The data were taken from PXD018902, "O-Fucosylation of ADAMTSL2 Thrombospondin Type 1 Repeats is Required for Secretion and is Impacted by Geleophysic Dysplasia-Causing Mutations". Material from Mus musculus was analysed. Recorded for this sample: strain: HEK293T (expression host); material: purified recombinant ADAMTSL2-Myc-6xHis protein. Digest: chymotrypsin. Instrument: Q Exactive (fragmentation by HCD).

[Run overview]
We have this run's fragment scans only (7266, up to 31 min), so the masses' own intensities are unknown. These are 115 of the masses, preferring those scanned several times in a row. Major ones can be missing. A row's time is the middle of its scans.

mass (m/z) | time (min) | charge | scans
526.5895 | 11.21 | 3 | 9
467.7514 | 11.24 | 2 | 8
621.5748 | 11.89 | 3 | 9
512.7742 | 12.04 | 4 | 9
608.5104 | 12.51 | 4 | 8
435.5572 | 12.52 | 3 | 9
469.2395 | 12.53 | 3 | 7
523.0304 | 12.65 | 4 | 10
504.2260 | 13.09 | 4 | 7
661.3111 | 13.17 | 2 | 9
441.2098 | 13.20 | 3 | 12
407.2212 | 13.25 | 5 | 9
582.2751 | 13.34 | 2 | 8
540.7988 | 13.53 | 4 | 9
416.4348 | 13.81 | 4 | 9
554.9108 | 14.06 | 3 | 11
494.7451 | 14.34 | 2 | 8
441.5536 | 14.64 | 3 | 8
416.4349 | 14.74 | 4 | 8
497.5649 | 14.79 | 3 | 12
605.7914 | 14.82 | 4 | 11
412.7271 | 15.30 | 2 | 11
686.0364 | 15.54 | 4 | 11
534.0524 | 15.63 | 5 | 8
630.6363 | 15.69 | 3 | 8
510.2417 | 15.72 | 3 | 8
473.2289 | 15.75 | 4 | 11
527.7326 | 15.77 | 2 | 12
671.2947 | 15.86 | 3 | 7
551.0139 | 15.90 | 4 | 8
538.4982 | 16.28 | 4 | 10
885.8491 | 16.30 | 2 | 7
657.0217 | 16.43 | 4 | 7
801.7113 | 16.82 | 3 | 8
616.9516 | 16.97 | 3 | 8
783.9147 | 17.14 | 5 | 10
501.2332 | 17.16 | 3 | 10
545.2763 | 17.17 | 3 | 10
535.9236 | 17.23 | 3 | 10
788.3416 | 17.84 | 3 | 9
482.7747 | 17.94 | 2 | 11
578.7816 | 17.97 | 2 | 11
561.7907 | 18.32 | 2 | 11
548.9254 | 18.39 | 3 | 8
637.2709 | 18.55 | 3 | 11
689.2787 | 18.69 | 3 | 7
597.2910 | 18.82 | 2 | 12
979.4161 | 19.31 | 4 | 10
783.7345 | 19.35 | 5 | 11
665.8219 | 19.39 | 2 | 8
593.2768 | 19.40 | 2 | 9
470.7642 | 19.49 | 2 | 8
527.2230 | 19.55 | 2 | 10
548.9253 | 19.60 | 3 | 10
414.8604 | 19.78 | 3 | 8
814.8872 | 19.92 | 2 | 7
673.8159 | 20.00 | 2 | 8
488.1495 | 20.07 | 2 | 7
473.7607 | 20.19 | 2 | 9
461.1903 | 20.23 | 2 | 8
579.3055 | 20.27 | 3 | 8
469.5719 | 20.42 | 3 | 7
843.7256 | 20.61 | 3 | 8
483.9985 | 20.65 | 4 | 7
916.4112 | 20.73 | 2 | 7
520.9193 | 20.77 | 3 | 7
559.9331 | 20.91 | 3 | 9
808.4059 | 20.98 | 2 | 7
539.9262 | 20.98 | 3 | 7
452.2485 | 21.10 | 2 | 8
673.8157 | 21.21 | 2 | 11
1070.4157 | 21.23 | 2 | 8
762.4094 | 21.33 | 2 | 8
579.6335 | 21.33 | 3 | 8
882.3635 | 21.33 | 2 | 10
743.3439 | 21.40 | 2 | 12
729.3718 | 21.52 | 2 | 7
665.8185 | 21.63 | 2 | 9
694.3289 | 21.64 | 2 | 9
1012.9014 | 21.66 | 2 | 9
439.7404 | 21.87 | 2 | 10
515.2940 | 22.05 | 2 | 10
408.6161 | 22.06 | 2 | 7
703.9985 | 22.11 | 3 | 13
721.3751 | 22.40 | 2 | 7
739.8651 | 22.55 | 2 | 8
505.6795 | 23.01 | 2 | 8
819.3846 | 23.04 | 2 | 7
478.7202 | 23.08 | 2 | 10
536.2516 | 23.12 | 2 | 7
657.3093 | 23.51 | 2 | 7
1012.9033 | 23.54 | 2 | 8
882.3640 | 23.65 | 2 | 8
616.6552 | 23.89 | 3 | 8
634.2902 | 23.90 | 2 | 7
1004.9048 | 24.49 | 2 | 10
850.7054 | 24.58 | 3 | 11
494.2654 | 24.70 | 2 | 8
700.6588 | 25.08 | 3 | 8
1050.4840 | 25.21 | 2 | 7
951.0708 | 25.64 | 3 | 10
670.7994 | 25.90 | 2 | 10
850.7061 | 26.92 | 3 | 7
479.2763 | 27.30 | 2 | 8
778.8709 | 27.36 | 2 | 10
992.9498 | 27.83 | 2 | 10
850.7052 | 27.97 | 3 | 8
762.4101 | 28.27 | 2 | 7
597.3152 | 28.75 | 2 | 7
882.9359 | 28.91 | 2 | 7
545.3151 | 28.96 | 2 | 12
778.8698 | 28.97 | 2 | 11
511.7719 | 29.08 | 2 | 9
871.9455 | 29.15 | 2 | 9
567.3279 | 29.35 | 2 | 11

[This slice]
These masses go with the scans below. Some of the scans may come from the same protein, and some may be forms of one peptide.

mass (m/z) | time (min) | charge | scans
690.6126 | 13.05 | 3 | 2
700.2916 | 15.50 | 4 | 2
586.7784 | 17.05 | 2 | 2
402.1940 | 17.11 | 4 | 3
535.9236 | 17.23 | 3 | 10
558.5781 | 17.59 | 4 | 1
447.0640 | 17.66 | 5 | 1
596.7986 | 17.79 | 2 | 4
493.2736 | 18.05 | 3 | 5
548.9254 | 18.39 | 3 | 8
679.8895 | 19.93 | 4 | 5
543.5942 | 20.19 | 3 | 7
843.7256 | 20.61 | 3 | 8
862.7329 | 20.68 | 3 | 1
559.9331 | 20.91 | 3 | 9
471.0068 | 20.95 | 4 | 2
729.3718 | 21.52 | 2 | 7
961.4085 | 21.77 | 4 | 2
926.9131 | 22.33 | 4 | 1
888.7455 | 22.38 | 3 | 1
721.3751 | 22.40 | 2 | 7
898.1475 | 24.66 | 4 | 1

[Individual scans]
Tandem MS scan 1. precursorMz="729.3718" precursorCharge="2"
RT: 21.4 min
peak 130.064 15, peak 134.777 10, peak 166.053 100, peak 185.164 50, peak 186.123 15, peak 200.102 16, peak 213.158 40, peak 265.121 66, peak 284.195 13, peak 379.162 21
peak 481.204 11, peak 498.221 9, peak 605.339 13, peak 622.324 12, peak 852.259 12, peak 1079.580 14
Sequences that fit:
1. IVAQGPTNQGLNVM(+15.99), probability 90%
Protein: ADAMTS-like protein 2 (Adamtsl2, Q7TSK7)
Fragment matches:
166.05  y(1)
265.12  y(2)
185.16  a(2)
213.16  b(2)
379.16  y(3)
200.10  internal AQ
1079.58  b(11)
284.20  b(3)

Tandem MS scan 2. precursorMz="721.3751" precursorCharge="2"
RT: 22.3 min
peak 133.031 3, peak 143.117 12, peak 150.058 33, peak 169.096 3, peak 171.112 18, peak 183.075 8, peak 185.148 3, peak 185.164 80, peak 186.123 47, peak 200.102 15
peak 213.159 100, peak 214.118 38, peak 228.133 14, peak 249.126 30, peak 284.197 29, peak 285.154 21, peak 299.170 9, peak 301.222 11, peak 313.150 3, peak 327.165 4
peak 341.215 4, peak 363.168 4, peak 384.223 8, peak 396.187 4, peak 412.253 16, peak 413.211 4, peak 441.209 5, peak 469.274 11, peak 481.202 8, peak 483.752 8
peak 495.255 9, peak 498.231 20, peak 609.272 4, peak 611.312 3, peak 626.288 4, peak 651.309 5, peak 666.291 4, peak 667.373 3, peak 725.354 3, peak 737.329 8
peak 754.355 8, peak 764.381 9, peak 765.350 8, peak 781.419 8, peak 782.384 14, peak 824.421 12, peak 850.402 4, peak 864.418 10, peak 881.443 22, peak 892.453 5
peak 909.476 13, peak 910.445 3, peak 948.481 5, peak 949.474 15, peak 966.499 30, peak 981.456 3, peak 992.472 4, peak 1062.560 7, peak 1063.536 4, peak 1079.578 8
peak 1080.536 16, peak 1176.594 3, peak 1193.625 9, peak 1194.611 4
Compared with scan 1, this peptide measures about 15.99 Da lighter. The peaks in common include that scan's b(2), b(3) and b(11). Shifted by that mass: scan 1's y(1) to 150.06, y(2) to 249.13, y(3) to 363.17.
Sequences that fit:
1. IVAQGPTNQGLNVM, probability 99%
Protein: ADAMTS-like protein 2 (Adamtsl2, Q7TSK7)
Fragment matches:
213.16  b(2)
185.16  a(2)
186.12  internal NV-28
214.12  internal NV
150.06  y(1)
966.50  b(10)
249.13  y(2)
284.20  b(3)
285.15  internal GLN
498.23  internal PTNQG
171.11  internal VA
412.25  b(4)
200.10  internal AQ
949.47  b(10)-17
228.13  internal LN
909.48  b(9)
143.12  internal VA-28
469.27  b(5)
764.38  b(8)-17
299.17  internal VAQ
1193.63  b(12)
1079.58  b(11)
781.42  b(8)
384.22  internal GLNV
1062.56  b(11)-17
892.45  b(9)-17
948.48  b(10)-18
441.21  internal PTNQ
363.17  y(3)
413.21  internal NQGL
1176.59  b(12)-17
611.31  internal PTNQGL
313.15  internal PTN
667.37  b(7)

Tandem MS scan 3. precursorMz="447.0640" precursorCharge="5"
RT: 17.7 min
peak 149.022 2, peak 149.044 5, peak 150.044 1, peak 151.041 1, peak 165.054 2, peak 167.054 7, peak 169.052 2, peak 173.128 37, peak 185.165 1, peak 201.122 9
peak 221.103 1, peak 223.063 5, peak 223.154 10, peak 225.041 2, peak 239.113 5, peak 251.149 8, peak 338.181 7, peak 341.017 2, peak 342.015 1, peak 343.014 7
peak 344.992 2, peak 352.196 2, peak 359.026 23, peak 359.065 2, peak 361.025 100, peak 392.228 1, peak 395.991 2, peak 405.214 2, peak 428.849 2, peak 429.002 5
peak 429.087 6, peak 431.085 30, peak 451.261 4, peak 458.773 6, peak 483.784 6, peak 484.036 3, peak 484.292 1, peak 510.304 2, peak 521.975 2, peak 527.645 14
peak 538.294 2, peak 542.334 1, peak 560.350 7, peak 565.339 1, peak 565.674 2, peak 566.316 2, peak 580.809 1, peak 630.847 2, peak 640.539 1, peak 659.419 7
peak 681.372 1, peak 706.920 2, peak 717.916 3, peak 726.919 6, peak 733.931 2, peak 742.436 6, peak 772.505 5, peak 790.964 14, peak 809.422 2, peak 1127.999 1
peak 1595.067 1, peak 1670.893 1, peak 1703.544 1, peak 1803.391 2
Sequences that fit:
1. SLVTHIPAGARDIQIVERKK, probability 90%
Protein: ADAMTS-like protein 2 (Adamtsl2, Q7TSK7)
Fragment matches:
173.13  a(2)
790.96  y(14)^2+
527.65  y(14)^3+
201.12  b(2)
659.42  y(5)
338.18  internal VTH
560.35  y(4)
742.44  y(13)^2+
772.51  y(6)
706.92  y(12)^2+
733.93  y(13)-17^2+
352.20  internal THI
538.29  b(5)
565.67  y(15)^3+ M+1
510.30  a(5)
542.33  y(4)-18
565.34  y(15)^3+

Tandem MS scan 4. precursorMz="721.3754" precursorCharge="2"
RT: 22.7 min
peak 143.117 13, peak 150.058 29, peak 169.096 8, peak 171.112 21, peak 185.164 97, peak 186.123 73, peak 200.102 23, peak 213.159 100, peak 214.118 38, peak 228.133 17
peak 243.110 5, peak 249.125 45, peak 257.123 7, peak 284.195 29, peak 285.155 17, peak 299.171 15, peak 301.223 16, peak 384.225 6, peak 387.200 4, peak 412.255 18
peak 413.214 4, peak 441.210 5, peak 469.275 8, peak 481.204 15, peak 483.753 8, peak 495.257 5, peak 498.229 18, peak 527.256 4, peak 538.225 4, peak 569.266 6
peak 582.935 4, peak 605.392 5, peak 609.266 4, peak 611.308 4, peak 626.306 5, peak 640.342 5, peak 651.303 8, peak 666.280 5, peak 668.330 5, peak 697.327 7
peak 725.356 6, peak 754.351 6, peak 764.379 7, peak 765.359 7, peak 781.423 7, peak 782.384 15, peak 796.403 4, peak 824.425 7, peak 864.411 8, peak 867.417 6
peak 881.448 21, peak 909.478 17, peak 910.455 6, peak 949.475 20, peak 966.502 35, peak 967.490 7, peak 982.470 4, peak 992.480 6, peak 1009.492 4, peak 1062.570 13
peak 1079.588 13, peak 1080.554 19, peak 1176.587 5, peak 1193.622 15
The same precursor as scan 2 and at about the same time. Shared peaks include scan 2's b(5), b(8), b(9), b(10), b(11), b(12), y(1) and y(2).
Sequences that fit:
1. IVAQGPTNQGLNVM, probability 99%
Protein: ADAMTS-like protein 2 (Adamtsl2, Q7TSK7)
Fragment matches:
213.16  b(2)
185.16  a(2)
186.12  internal NV-28
249.13  y(2)
214.12  internal NV
966.50  b(10)
150.06  y(1)
284.20  b(3)
200.10  internal AQ
171.11  internal VA
949.48  b(10)-17
412.26  b(4)
498.23  internal PTNQG
909.48  b(9)
285.16  internal GLN
228.13  internal LN
299.17  internal VAQ
1193.62  b(12)
143.12  internal VA-28
1079.59  b(11)
469.28  b(5)
257.12  internal AQG
781.42  b(8)
384.23  internal GLNV
1176.59  b(12)-17
441.21  internal PTNQ
243.11  internal NQ
413.21  internal NQGL
611.31  internal PTNQGL

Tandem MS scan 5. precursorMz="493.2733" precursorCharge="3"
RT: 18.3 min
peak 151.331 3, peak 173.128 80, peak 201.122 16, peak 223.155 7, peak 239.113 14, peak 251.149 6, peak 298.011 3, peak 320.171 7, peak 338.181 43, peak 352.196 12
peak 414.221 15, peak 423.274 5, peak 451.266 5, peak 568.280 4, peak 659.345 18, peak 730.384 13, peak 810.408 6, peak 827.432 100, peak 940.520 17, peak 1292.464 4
Sequences that fit:
1. SLVTHIPAGARDIQ, probability 90%
Protein: ADAMTS-like protein 2 (Adamtsl2, Q7TSK7)
Fragment matches:
827.43  y(8)
173.13  a(2)
338.18  internal VTH
659.35  y(6)
940.52  y(9)
201.12  b(2)
414.22  y(8)^2+
239.11  internal TH
730.38  y(7)
352.20  internal THI
223.16  internal HI-28
320.17  internal VTH-18
810.41  y(8)-17
251.15  internal HI
451.27  internal LVTH
568.28  internal PAGARD

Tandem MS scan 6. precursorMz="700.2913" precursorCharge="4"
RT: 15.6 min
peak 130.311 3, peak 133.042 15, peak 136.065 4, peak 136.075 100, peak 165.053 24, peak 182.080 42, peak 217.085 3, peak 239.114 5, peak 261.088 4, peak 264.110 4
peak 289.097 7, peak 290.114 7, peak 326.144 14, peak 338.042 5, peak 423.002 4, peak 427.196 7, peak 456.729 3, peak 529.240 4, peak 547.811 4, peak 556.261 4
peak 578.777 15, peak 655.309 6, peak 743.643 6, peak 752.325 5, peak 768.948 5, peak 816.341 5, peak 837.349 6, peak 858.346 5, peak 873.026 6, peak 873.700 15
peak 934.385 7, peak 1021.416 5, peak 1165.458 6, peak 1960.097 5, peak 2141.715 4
Sequences that fit:
1. STHTLDK(+57.02)C(+57.02)GVC(+57.02)QGDGSSC(+57.02)THVTGNY, probability 35%
Protein: ADAMTS-like protein 2 (Adamtsl2, Q7TSK7), if the peptide is right
Fragment matches:
136.08  imm. Y
182.08  y(1)
578.78  b(10)^2+
133.04  imm. C(cam)
326.14  b(3)
934.39  y(8)-17
427.20  b(4)
289.10  internal C(+57.02)Q
1165.46  y(11)-17
837.35  b(15)^2+
873.03  b(24)^3+
655.31  b(6)
1021.42  y(9)-17
239.11  internal TH
529.24  b(9)^2+

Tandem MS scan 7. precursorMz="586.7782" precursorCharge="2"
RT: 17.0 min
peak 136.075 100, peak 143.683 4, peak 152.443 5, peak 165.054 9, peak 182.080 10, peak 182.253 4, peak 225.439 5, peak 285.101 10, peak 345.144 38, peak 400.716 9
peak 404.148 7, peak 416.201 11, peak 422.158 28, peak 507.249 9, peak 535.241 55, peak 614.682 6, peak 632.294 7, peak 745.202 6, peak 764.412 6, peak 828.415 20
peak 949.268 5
Sequences that fit:
1. M(+15.99)HHLPPVYY, probability 90%
2. MH(+15.99)HLPPVYY, probability 10%
Positional isomers that this scan does not fully resolve.
Protein: ADAMTS-like protein 2 (Adamtsl2, Q7TSK7)
Fragment matches, taking the likeliest candidate:
136.08  imm. Y
535.24  b(4)
345.14  y(2)
422.16  b(3)
828.42  b(7)
182.08  y(1)
285.10  b(2)
507.25  a(4)
404.15  b(3)-18
632.29  b(5)
764.41  b(7)-64

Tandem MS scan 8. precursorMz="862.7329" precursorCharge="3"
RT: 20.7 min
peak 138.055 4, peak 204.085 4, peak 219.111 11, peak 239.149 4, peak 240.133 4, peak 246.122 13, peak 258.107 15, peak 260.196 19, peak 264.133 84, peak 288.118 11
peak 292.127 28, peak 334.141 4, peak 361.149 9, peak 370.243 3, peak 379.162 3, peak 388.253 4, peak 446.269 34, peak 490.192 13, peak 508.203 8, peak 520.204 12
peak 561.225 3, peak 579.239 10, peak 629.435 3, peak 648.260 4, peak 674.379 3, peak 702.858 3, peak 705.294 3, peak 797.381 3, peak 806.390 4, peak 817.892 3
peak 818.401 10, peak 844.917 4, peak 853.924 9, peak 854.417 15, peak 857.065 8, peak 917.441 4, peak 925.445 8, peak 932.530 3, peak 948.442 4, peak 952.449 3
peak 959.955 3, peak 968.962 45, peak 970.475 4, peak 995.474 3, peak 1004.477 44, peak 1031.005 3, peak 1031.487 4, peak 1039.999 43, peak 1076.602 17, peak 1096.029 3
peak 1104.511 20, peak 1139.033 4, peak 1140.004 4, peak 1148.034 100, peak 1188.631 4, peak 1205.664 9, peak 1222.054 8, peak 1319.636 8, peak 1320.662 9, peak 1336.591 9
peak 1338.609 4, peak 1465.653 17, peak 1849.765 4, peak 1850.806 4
Sequences that fit:
1. (+57.02)-SFSEAASQSTESTERQELDSARL, probability 25%
Protein: ADAMTS-like protein 2 (Adamtsl2, Q7TSK7), if the peptide is right
Fragment matches:
1148.03  y(21)^2+
264.13  a(2)
968.96  y(17)^2+
1004.48  y(18)^2+
1040.00  y(19)^2+
446.27  y(4)
292.13  b(2)
1104.51  y(20)^2+
258.11  internal QE
490.19  b(4)-18
288.12  internal SEA
579.24  b(5)
361.15  b(3)-18
925.45  y(16)^2+
857.07  precursor-17^3+
508.20  b(4)
1139.03  y(21)-18^2+
1031.49  y(19)-17^2+
702.86  y(12)^2+
1031.01  y(19)-18^2+
674.38  y(6)
995.47  y(18)-18^2+
561.23  b(5)-18
379.16  b(3)
959.96  y(17)-18^2+
817.89  y(14)^2+

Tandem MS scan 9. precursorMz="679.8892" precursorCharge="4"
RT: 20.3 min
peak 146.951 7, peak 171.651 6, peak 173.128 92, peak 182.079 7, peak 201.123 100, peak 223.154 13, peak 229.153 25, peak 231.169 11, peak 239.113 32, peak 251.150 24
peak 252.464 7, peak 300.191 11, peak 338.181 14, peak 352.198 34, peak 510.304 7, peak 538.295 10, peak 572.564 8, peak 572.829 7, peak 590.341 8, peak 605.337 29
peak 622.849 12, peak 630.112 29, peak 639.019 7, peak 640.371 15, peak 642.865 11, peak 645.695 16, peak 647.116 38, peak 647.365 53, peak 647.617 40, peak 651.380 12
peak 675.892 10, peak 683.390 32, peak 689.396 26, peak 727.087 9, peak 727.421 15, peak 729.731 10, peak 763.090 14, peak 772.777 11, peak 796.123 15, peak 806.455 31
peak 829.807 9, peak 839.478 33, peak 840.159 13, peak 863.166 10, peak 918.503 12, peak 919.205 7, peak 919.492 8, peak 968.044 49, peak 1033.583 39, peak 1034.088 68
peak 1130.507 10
Against scan 3, the neutral mass is about 485.24 Da heavier. The peaks in common include that scan's b(2) and b(5). Moved by the same mass, divided by the ion's charge: that scan's y(14)^2+ to 1033.58 (y(19)^2+ here), y(14)^3+ to 689.40 (y(19)^3+ here), y(15)^3+ to 727.09 (y(20)^3+ here).
Sequences that fit:
1. SLVTHIPAGARDIQIVERKKSADVL, probability 90%
Protein: ADAMTS-like protein 2 (Adamtsl2, Q7TSK7)
Fragment matches:
201.12  b(2)
173.13  a(2)
1034.09  b(19)-18^2+
1033.58  y(19)^2+
352.20  internal THI
839.48  y(23)^3+
239.11  internal TH
806.46  y(22)^3+
689.40  y(19)^3+
251.15  internal HI
727.42  y(20)^3+ M+1
338.18  internal VTH
223.15  internal HI-28
651.38  b(6)
300.19  b(3)
772.78  y(21)^3+
231.17  y(2)
538.30  b(5)
727.09  y(20)^3+
510.30  a(5)
572.83  y(10)^2+

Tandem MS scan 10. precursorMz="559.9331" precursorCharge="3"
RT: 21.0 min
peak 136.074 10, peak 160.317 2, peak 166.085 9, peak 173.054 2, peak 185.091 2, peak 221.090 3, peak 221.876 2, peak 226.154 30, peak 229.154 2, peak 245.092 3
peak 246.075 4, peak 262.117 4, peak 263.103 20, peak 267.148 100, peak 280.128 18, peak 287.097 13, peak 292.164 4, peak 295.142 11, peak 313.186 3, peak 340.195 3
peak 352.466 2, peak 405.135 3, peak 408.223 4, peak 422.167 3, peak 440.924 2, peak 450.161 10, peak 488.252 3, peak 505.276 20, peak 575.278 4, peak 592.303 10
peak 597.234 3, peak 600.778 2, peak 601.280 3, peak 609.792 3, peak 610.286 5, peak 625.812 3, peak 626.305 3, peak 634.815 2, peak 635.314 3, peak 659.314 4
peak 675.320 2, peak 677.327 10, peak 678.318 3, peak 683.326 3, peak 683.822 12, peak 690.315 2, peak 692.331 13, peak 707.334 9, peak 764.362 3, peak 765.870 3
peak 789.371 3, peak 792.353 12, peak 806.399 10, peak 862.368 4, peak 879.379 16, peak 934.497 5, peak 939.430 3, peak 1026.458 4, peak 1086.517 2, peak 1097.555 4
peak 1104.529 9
Sequences that fit:
1. FFN(+0.98)GNYKVDSPKNF, probability 95%
Protein: ADAMTS-like protein 2 (Adamtsl2, Q7TSK7)
Fragment matches:
267.15  a(2)
226.15  internal PK
505.28  y(4)
263.10  y(2)-17
280.13  y(2)
287.10  internal N(+0.98)GN
692.33  y(12)^2+
683.82  y(12)-17^2+
295.14  b(2)
592.30  y(5)
136.07  imm. Y
450.16  b(4)-17
806.40  y(7)
707.33  y(6)
166.09  y(1)
934.50  y(8)
575.28  y(5)-17
292.16  internal YK
1097.56  y(9)
408.22  y(3)
262.12  y(2)-18
626.31  y(11)-17^2+
765.87  y(13)^2+
340.20  internal PKN
313.19  internal SPK
683.33  y(12)-18^2+
488.25  y(4)-17
635.31  y(11)^2+ M+1
789.37  y(7)-17
625.81  y(11)-18^2+
634.82  y(11)^2+
690.32  y(6)-17
173.05  internal N(+0.98)G
185.09  internal SP

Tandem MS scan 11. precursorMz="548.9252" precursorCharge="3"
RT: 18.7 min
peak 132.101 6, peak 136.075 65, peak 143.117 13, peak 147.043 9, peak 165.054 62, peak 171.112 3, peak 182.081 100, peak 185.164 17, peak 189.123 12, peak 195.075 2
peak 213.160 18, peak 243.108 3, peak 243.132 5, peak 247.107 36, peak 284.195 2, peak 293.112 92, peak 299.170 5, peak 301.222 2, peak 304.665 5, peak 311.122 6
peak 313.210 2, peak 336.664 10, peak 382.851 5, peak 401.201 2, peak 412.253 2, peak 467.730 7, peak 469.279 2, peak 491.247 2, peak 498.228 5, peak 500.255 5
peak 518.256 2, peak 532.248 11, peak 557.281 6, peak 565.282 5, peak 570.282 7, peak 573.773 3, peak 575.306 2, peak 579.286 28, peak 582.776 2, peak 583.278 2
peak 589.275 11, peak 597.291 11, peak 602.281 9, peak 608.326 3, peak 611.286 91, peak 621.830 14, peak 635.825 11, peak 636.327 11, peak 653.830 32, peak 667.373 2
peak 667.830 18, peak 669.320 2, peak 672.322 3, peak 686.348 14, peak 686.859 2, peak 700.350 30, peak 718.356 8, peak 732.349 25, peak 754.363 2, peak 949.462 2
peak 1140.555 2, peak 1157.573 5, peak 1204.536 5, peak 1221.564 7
Sequences that fit:
1. RRPM(+15.99)DVYETGIEY, probability 99%
Protein: ADAMTS-like protein 2 (Adamtsl2, Q7TSK7)
Fragment matches:
182.08  y(1)
293.11  y(2)-18
611.29  b(10)^2+
136.08  imm. Y
732.35  b(12)^2+
667.83  b(11)^2+
143.12  internal GI-28
532.25  b(8)^2+
336.66  b(5)^2+
602.28  b(10)-18^2+
467.73  b(7)^2+
1221.56  b(10)
311.12  y(2)
1204.54  b(10)-17
1157.57  b(10)-64
243.13  internal IE
573.77  b(9)-18^2+
672.32  b(5)
171.11  internal GI
608.33  b(5)-64
583.28  b(9)^2+ M+1
582.78  b(9)^2+
313.21  b(2)
754.36  b(6)-17
401.20  internal ETGI

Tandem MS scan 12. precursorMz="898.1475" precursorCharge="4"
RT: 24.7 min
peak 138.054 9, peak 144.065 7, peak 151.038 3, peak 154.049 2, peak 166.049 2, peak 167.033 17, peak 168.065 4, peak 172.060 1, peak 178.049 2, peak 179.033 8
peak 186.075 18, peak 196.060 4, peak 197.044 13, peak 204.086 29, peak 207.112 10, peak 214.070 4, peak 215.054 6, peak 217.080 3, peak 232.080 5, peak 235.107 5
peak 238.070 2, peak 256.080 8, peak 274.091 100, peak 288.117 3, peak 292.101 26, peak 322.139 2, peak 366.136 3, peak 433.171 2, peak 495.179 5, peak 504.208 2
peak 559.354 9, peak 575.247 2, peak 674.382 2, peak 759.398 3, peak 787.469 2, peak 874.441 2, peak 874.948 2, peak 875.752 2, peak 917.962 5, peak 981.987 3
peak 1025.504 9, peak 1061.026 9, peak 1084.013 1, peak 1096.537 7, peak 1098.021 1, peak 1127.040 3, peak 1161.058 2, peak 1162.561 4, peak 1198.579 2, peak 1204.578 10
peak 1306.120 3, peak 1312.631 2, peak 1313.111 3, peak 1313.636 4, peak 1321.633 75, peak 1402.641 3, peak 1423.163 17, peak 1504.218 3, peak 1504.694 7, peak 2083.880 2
Sequences that fit:
1. SFSEAASQSTESTERQELDSARLL + O-linked sugar of composition HexNAc1Hex1NeuAc2 (+947.323 Da) (site open), probability 90%
Protein: ADAMTS-like protein 2 (Adamtsl2, Q7TSK7)
Fragment matches:
274.09  ox NeuAc-H2O
1321.63  Y0^2+
204.09  ox HexNAc
292.10  ox NeuAc
186.08  ox HexNAc-H2O
1423.16  Y1^2+
1204.58  y(22)^2+
207.11  a(2)
559.35  y(5)
1061.03  y(19)^2+
138.05  ox HexNAc fragment
1025.50  y(18)^2+
1096.54  y(20)^2+
144.07  ox HexNAc fragment
235.11  b(2)
917.96  y(16)^2+
168.07  ox HexNAc-2H2O
366.14  ox HexHexNAc
288.12  internal SEA
217.08  internal SE
981.99  y(17)^2+
759.40  y(13)^2+
433.17  b(4)-18
2083.88  b(19)
874.95  y(15)^2+ M+1
322.14  b(3)
1161.06  y(21)^2+
575.25  b(6)-18
874.44  y(15)^2+
674.38  y(6)
504.21  b(5)-18
787.47  y(7)

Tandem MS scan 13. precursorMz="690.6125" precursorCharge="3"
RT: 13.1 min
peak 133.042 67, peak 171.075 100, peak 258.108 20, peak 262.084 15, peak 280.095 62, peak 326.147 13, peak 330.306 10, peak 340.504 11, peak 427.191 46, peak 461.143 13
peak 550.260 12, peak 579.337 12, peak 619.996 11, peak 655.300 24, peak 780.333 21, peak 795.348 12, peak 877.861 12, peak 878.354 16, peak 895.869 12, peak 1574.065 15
Sequences that fit:
1. STHTLDKC(+57.02)GVC(+57.02)QGDGSSC(+57.02)T, probability 90%
Protein: ADAMTS-like protein 2 (Adamtsl2, Q7TSK7)
Fragment matches:
171.08  b(2)-18
133.04  imm. C(cam)
280.10  y(2)
427.19  b(4)
655.30  b(6)
780.33  b(14)^2+
262.08  y(2)-18
461.14  internal C(+57.02)QGD
326.15  b(3)
895.87  b(17)^2+
550.26  b(10)^2+

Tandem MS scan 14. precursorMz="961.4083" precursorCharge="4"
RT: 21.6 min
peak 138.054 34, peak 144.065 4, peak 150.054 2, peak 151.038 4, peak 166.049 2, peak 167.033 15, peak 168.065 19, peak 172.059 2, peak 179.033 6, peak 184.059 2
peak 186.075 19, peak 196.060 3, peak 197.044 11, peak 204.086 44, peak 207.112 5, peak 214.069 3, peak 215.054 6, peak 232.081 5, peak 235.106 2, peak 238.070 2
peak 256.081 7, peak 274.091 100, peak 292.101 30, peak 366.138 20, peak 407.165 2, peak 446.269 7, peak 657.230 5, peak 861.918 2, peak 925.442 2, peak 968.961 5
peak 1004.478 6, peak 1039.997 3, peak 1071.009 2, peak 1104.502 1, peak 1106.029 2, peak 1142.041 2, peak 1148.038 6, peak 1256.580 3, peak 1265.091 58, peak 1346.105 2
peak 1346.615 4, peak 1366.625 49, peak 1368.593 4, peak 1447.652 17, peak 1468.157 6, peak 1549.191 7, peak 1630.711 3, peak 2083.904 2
Sequences that fit: unassigned

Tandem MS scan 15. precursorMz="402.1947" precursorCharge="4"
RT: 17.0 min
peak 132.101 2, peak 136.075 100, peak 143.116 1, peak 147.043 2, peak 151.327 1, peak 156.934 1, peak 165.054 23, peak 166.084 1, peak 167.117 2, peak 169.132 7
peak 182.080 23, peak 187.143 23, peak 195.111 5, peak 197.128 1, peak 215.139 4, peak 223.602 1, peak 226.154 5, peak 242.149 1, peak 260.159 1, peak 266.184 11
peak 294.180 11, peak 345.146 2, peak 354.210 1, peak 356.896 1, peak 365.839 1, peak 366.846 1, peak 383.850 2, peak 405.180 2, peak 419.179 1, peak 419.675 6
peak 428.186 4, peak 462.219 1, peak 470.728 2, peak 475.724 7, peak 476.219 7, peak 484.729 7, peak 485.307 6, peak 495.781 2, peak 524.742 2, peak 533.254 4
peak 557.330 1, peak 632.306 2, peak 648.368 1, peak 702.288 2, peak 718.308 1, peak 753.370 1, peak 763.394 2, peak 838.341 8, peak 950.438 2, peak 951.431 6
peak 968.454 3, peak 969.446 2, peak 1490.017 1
Relative to scan 7, the neutral mass is about 433.21 Da heavier. Shared peaks include that scan's y(1) and y(2). Shifted by that mass: scan 7's b(2) to 718.31 (b(6) here), b(4) to 968.45 (b(8) here).
Sequences that fit:
1. QSPHMHHLPPVYY, probability 99%
Protein: ADAMTS-like protein 2 (Adamtsl2, Q7TSK7)
Fragment matches:
136.08  imm. Y
182.08  y(1)
294.18  internal PPV
838.34  b(7)-17
476.22  b(8)-17^2+
484.73  b(8)^2+
475.72  b(8)-18^2+
169.13  internal PV-28
419.68  b(7)-17^2+
951.43  b(8)-17
195.11  internal PP
533.25  b(9)^2+
428.19  b(7)^2+
968.45  b(8)
167.12  internal PP-28
950.44  b(8)-18
345.15  y(2)
524.74  b(9)-17^2+
718.31  b(6)
419.18  b(7)-18^2+
197.13  internal PV

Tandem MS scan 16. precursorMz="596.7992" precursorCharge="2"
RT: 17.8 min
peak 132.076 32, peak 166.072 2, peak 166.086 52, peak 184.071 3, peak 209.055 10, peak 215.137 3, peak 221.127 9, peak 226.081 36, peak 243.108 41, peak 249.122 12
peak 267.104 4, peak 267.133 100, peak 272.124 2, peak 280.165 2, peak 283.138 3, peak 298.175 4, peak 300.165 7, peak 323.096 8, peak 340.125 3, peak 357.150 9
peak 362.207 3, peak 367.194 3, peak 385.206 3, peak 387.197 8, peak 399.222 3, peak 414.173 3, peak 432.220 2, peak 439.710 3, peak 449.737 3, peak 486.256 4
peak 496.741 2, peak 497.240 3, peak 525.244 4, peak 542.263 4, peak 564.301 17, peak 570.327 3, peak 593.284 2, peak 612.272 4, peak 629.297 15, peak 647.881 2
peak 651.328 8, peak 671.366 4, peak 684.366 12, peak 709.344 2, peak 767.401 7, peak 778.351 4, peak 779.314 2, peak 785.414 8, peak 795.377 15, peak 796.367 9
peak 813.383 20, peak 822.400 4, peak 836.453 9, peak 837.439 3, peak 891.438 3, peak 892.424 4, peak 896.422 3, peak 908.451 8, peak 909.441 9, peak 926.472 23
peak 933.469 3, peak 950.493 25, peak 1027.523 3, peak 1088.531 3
Sequences that fit:
1. NQNGKSPSITF, probability 99%
Protein: ADAMTS-like protein 2 (Adamtsl2, Q7TSK7)
Fragment matches:
267.13  y(2)
166.09  y(1)
243.11  b(2)
226.08  b(2)-17
950.49  y(9)
926.47  b(9)
813.38  b(8)
564.30  y(5)
795.38  b(8)-18
629.30  b(6)
249.12  y(2)-18
836.45  y(8)
909.44  b(9)-17
357.15  b(3)
387.20  internal NGKS
908.45  b(9)-18
651.33  y(6)
300.17  internal NGK
298.18  internal PSI
525.24  b(5)-17
542.26  b(5)
612.27  b(6)-17
215.14  internal IT
340.13  b(3)-17
399.22  internal PSIT
385.21  internal SPSI
933.47  y(9)-17
414.17  b(4)
1027.52  b(10)
362.21  y(3)-18
280.17  internal PSI-18
272.12  internal SPS

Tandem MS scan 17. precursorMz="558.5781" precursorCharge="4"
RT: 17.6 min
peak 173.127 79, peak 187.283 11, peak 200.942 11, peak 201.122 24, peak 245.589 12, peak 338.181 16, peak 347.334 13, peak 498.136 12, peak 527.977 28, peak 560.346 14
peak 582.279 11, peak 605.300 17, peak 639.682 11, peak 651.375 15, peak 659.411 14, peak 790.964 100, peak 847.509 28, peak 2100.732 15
The same neutral mass as scan 3, at another charge and at about the same time. Recurring here: scan 3's b(2), y(4), y(5) and y(14)^2+.
Sequences that fit:
1. SLVTHIPAGARDIQIVERKK, probability 90%
Protein: ADAMTS-like protein 2 (Adamtsl2, Q7TSK7)
Fragment matches:
790.96  y(14)^2+
173.13  a(2)
847.51  y(15)^2+
201.12  b(2)
338.18  internal VTH
651.38  b(6)
659.41  y(5)
560.35  y(4)

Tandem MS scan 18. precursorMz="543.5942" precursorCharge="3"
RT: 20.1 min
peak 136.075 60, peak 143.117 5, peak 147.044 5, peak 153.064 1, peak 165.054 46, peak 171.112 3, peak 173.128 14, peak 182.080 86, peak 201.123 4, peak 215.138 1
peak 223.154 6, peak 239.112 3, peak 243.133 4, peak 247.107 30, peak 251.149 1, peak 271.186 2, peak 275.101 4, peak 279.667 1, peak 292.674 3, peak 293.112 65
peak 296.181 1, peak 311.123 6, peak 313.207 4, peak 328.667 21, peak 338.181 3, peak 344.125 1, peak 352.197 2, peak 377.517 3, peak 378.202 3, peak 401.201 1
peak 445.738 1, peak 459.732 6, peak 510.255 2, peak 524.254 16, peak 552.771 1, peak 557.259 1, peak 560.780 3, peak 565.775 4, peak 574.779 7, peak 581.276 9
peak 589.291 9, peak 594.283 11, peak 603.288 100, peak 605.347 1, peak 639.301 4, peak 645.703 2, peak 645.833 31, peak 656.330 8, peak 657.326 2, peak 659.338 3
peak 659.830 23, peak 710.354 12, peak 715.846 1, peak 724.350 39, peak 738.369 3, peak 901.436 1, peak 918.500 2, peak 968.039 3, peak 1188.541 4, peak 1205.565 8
Compared with scan 11, the neutral mass is about 15.99 Da lighter. The peaks in common include that scan's b(2), y(1) and y(2). Shifted by that mass, divided by the ion's charge: that scan's b(5) to 656.33, b(5)^2+ to 328.67, b(7)^2+ to 459.73, b(8)^2+ to 524.25, b(9)^2+ to 574.78.
Sequences that fit:
1. RRPMDVYETGIEY, probability 99%
Protein: ADAMTS-like protein 2 (Adamtsl2, Q7TSK7)
Fragment matches:
603.29  b(10)^2+
182.08  y(1)
293.11  y(2)-18
136.08  imm. Y
724.35  b(12)^2+
659.83  b(11)^2+
328.67  b(5)^2+
524.25  b(8)^2+
594.28  b(10)-18^2+
656.33  b(5)
1205.57  b(10)
574.78  b(9)^2+
311.12  y(2)
459.73  b(7)^2+
143.12  internal GI-28
565.78  b(9)-18^2+
313.21  b(2)
1188.54  b(10)-17
639.30  b(5)-17
243.13  internal IE
378.20  b(6)^2+
738.37  b(6)-17
171.11  internal GI
901.44  b(7)-17
296.18  b(2)-17
215.14  internal IE-28
401.20  internal ETGI
344.13  internal PMD

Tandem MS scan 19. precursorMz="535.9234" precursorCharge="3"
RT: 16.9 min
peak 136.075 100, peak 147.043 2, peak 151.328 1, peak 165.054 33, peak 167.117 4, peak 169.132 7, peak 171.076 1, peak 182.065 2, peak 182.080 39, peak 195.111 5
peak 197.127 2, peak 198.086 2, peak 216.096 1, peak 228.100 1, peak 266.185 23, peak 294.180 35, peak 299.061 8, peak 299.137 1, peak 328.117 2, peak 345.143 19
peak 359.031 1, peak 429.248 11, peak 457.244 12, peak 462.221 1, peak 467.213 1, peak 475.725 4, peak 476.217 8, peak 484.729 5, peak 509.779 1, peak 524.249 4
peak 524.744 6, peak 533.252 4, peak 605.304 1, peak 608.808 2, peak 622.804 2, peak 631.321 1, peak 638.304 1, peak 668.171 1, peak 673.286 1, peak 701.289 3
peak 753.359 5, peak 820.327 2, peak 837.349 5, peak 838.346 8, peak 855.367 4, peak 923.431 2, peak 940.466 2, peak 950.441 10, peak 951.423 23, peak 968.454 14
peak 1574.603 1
The same neutral mass as scan 15, at another charge and at about the same time. The peaks in common include scan 15's b(8), b(8)^2+, b(9)^2+, y(1) and y(2).
Sequences that fit:
1. QSPHMHHLPPVYY, probability 99%
Protein: ADAMTS-like protein 2 (Adamtsl2, Q7TSK7)
Fragment matches:
136.08  imm. Y
182.08  y(1)
294.18  internal PPV
951.42  b(8)-17
345.14  y(2)
968.45  b(8)
457.24  internal PPVY
950.44  b(8)-18
476.22  b(8)-17^2+
838.35  b(7)-17
169.13  internal PV-28
524.74  b(9)-17^2+
195.11  internal PP
484.73  b(8)^2+
837.35  b(7)-18
753.36  internal PHMHHL
167.12  internal PP-28
475.73  b(8)-18^2+
855.37  b(7)
533.25  b(9)^2+
524.25  b(9)-18^2+
701.29  b(6)-17
197.13  internal PV
198.09  b(2)-18
622.80  b(11)-17^2+
631.32  b(11)^2+
216.10  b(2)

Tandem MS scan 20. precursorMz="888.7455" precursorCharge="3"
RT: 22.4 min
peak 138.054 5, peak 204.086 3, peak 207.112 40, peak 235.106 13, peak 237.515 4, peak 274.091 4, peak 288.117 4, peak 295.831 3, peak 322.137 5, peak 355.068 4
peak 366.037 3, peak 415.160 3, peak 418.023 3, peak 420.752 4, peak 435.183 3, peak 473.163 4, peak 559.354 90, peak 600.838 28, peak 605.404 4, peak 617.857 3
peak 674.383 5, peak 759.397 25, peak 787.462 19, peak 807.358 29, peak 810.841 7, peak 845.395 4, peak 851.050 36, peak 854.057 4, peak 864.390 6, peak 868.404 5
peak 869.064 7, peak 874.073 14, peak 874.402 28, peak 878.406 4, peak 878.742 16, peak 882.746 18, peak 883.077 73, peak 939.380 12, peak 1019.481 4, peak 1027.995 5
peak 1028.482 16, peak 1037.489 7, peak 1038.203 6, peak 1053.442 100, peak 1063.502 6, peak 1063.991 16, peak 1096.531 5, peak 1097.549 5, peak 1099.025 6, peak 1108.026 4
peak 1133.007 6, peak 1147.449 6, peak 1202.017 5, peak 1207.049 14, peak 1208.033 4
Sequences that fit:
1. SFSEAASQSTESTERQELDSARLL with a sodium ion in place of a proton (+21.982 Da); the site is not settled, probability 40%
Protein: ADAMTS-like protein 2 (Adamtsl2, Q7TSK7), if the peptide is right
Fragment matches:
1053.44  b(19)^2+
559.35  y(5)
883.08  precursor-17^3+
207.11  a(2)
600.84  y(10)^2+
759.40  y(13)^2+
787.46  y(7)
882.75  precursor-18^3+
1207.05  y(22)-17^2+
235.11  b(2)
939.38  b(17)^2+
810.84  b(15)^2+
1147.45  b(11)
322.14  b(3)
1096.53  y(20)^2+
674.38  y(6)
1202.02  b(22)-17^2+
473.16  b(4)

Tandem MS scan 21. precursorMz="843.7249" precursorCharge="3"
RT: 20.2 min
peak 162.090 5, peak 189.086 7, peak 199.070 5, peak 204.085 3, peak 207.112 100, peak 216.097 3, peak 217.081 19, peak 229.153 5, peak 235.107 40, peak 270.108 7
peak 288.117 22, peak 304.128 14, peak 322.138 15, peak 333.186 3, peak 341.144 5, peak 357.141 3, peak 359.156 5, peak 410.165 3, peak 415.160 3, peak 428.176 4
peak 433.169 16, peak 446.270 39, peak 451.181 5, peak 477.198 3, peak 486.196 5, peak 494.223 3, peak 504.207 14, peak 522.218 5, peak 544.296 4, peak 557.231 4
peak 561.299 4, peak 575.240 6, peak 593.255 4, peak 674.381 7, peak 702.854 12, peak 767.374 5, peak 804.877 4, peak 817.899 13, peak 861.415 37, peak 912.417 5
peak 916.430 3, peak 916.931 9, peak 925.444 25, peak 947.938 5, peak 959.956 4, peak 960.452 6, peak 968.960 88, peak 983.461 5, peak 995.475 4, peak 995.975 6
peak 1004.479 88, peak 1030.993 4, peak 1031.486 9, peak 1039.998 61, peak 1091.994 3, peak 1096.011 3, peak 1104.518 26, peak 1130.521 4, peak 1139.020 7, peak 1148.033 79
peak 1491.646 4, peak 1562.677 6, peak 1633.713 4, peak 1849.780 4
Sequences that fit:
1. SFSEAASQSTESTERQELDSARL, probability 99%
Protein: ADAMTS-like protein 2 (Adamtsl2, Q7TSK7)
Fragment matches:
207.11  a(2)
968.96  y(17)^2+
1004.48  y(18)^2+
1148.03  y(21)^2+
1040.00  y(19)^2+
235.11  b(2)
446.27  y(4)
861.42  y(15)^2+
1104.52  y(20)^2+
925.44  y(16)^2+
288.12  internal SEA
217.08  internal SE
433.17  b(4)-18
322.14  b(3)
504.21  b(5)-18
304.13  b(3)-18
817.90  y(14)^2+
702.85  y(12)^2+
1031.49  y(19)-17^2+
916.93  y(16)-17^2+
1139.02  y(21)-18^2+
674.38  y(6)
270.11  internal SEA-18
189.09  internal ST
575.24  b(6)-18
995.98  y(18)-18^2+ M+1
960.45  y(17)-17^2+
767.37  y(13)^2+
199.07  internal SE-18
359.16  internal SEAA
522.22  b(5)
451.18  b(4)
593.26  b(6)
561.30  y(5)
544.30  y(9)^2+
959.96  y(17)-18^2+
1030.99  y(19)-18^2+
995.48  y(18)-18^2+
1096.01  y(20)-17^2+
216.10  internal SQ
494.22  a(5)

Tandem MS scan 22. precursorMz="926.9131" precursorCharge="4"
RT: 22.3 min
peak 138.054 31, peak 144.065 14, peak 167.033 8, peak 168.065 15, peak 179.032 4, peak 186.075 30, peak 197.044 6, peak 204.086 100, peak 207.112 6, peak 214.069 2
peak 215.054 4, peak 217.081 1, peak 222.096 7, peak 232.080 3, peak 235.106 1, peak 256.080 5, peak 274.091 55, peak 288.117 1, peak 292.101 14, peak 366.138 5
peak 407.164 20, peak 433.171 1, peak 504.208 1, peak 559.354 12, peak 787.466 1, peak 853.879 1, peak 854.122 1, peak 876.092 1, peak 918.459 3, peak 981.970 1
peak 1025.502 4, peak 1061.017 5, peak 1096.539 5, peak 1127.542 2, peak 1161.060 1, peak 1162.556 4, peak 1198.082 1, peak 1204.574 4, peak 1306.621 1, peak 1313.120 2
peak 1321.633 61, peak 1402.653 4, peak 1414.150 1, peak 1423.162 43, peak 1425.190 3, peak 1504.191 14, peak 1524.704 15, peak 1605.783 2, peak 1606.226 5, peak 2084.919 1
Sequences that fit: no reliable match

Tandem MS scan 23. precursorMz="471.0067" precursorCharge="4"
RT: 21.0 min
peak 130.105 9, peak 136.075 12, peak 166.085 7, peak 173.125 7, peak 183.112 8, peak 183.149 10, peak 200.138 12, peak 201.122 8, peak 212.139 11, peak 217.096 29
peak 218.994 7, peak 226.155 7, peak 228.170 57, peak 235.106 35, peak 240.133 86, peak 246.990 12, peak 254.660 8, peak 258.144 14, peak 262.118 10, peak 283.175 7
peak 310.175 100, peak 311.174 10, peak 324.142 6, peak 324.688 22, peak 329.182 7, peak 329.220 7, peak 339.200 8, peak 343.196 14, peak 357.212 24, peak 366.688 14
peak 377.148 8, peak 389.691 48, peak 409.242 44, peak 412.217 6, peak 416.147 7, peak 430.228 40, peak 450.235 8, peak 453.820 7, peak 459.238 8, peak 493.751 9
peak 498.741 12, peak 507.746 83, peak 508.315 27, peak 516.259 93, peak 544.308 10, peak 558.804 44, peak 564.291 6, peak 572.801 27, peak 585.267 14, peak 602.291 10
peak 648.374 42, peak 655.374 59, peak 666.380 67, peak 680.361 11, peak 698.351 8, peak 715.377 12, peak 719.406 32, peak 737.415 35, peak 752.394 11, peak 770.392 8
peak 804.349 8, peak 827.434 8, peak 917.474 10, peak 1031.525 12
Sequences that fit:
1. KVDSPKN(+0.98)FNIAGTVVKY, probability 85%
2. KVDSPKNFN(+0.98)IAGTVVKY, probability 10%
Positional isomers that this scan does not fully resolve.
Protein: ADAMTS-like protein 2 (Adamtsl2, Q7TSK7)
Fragment matches, taking the likeliest candidate:
310.18  y(2)
516.26  b(9)^2+
240.13  internal GTV-18
507.75  b(9)-17^2+
666.38  y(6)
655.37  b(6)
228.17  b(2)
409.24  y(3)
648.37  y(6)-18
430.23  b(4)
737.42  y(7)
719.41  y(7)-18
508.32  y(4)
572.80  b(10)^2+
357.21  internal GTVV
324.69  y(6)-18^2+
343.20  b(3)
258.14  internal GTV
715.38  internal PKN(+0.98)FNI
136.08  imm. Y
752.39  b(7)-18
262.12  internal FN
602.29  internal PKN(+0.98)FN
917.47  b(8)
459.24  b(8)^2+
450.24  b(8)-18^2+
254.66  y(4)^2+
183.11  internal TV-18
201.12  internal TV
226.16  internal PK
329.18  internal AGTV
564.29  b(10)-17^2+
412.22  b(4)-18

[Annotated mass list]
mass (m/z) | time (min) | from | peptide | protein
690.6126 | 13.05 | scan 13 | STHTLDKC(+57.02)GVC(+57.02)QGDGSSC(+57.02)T | Adamtsl2
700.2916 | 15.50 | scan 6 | STHTLDK(+57.02)C(+57.02)GVC(+57.02)QGDGSSC(+57.02)THVTGNY (only a guess) | Adamtsl2, if the peptide is right
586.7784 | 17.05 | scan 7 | M(+15.99)HHLPPVYY (site uncertain) | Adamtsl2
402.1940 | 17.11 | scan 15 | QSPHMHHLPPVYY | Adamtsl2
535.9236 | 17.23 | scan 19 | QSPHMHHLPPVYY | Adamtsl2
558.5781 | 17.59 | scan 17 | SLVTHIPAGARDIQIVERKK | Adamtsl2
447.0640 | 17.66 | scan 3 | SLVTHIPAGARDIQIVERKK | Adamtsl2
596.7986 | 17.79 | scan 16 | NQNGKSPSITF | Adamtsl2
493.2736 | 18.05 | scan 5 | SLVTHIPAGARDIQ | Adamtsl2
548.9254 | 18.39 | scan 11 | RRPM(+15.99)DVYETGIEY | Adamtsl2
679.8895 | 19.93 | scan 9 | SLVTHIPAGARDIQIVERKKSADVL | Adamtsl2
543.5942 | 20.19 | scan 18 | RRPMDVYETGIEY | Adamtsl2
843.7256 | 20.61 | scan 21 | SFSEAASQSTESTERQELDSARL | Adamtsl2
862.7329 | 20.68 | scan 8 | (+57.02)-SFSEAASQSTESTERQELDSARL (only a guess) | Adamtsl2, if the peptide is right
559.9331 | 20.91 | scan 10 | FFN(+0.98)GNYKVDSPKNF | Adamtsl2
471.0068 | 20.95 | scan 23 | KVDSPKN(+0.98)FNIAGTVVKY (site uncertain) | Adamtsl2
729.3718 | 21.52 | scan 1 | IVAQGPTNQGLNVM(+15.99) | Adamtsl2
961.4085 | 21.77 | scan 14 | unknown | -
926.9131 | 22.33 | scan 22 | unknown | -
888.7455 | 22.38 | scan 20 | SFSEAASQSTESTERQELDSARLL with a sodium ion in place of a proton (+21.982 Da); the site is not settled (only a guess) | Adamtsl2, if the peptide is right
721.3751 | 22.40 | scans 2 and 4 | IVAQGPTNQGLNVM | Adamtsl2
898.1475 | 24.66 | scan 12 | SFSEAASQSTESTERQELDSARLL + O-linked sugar of composition HexNAc1Hex1NeuAc2 (+947.323 Da) (site open) | Adamtsl2

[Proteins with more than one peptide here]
- Scans 1, 2, 3, 4, 5, 7, 9, 10, 11, 12, 13, 15, 16, 17, 18, 19, 21 and 23: 13 peptides of ADAMTS-like protein 2 (Adamtsl2, Q7TSK7). These scans cover residues 196-214, 230-254, 264-313, 316-326 and 332-368 of its 957 residues. Scans 6, 8 and 20 may belong here too.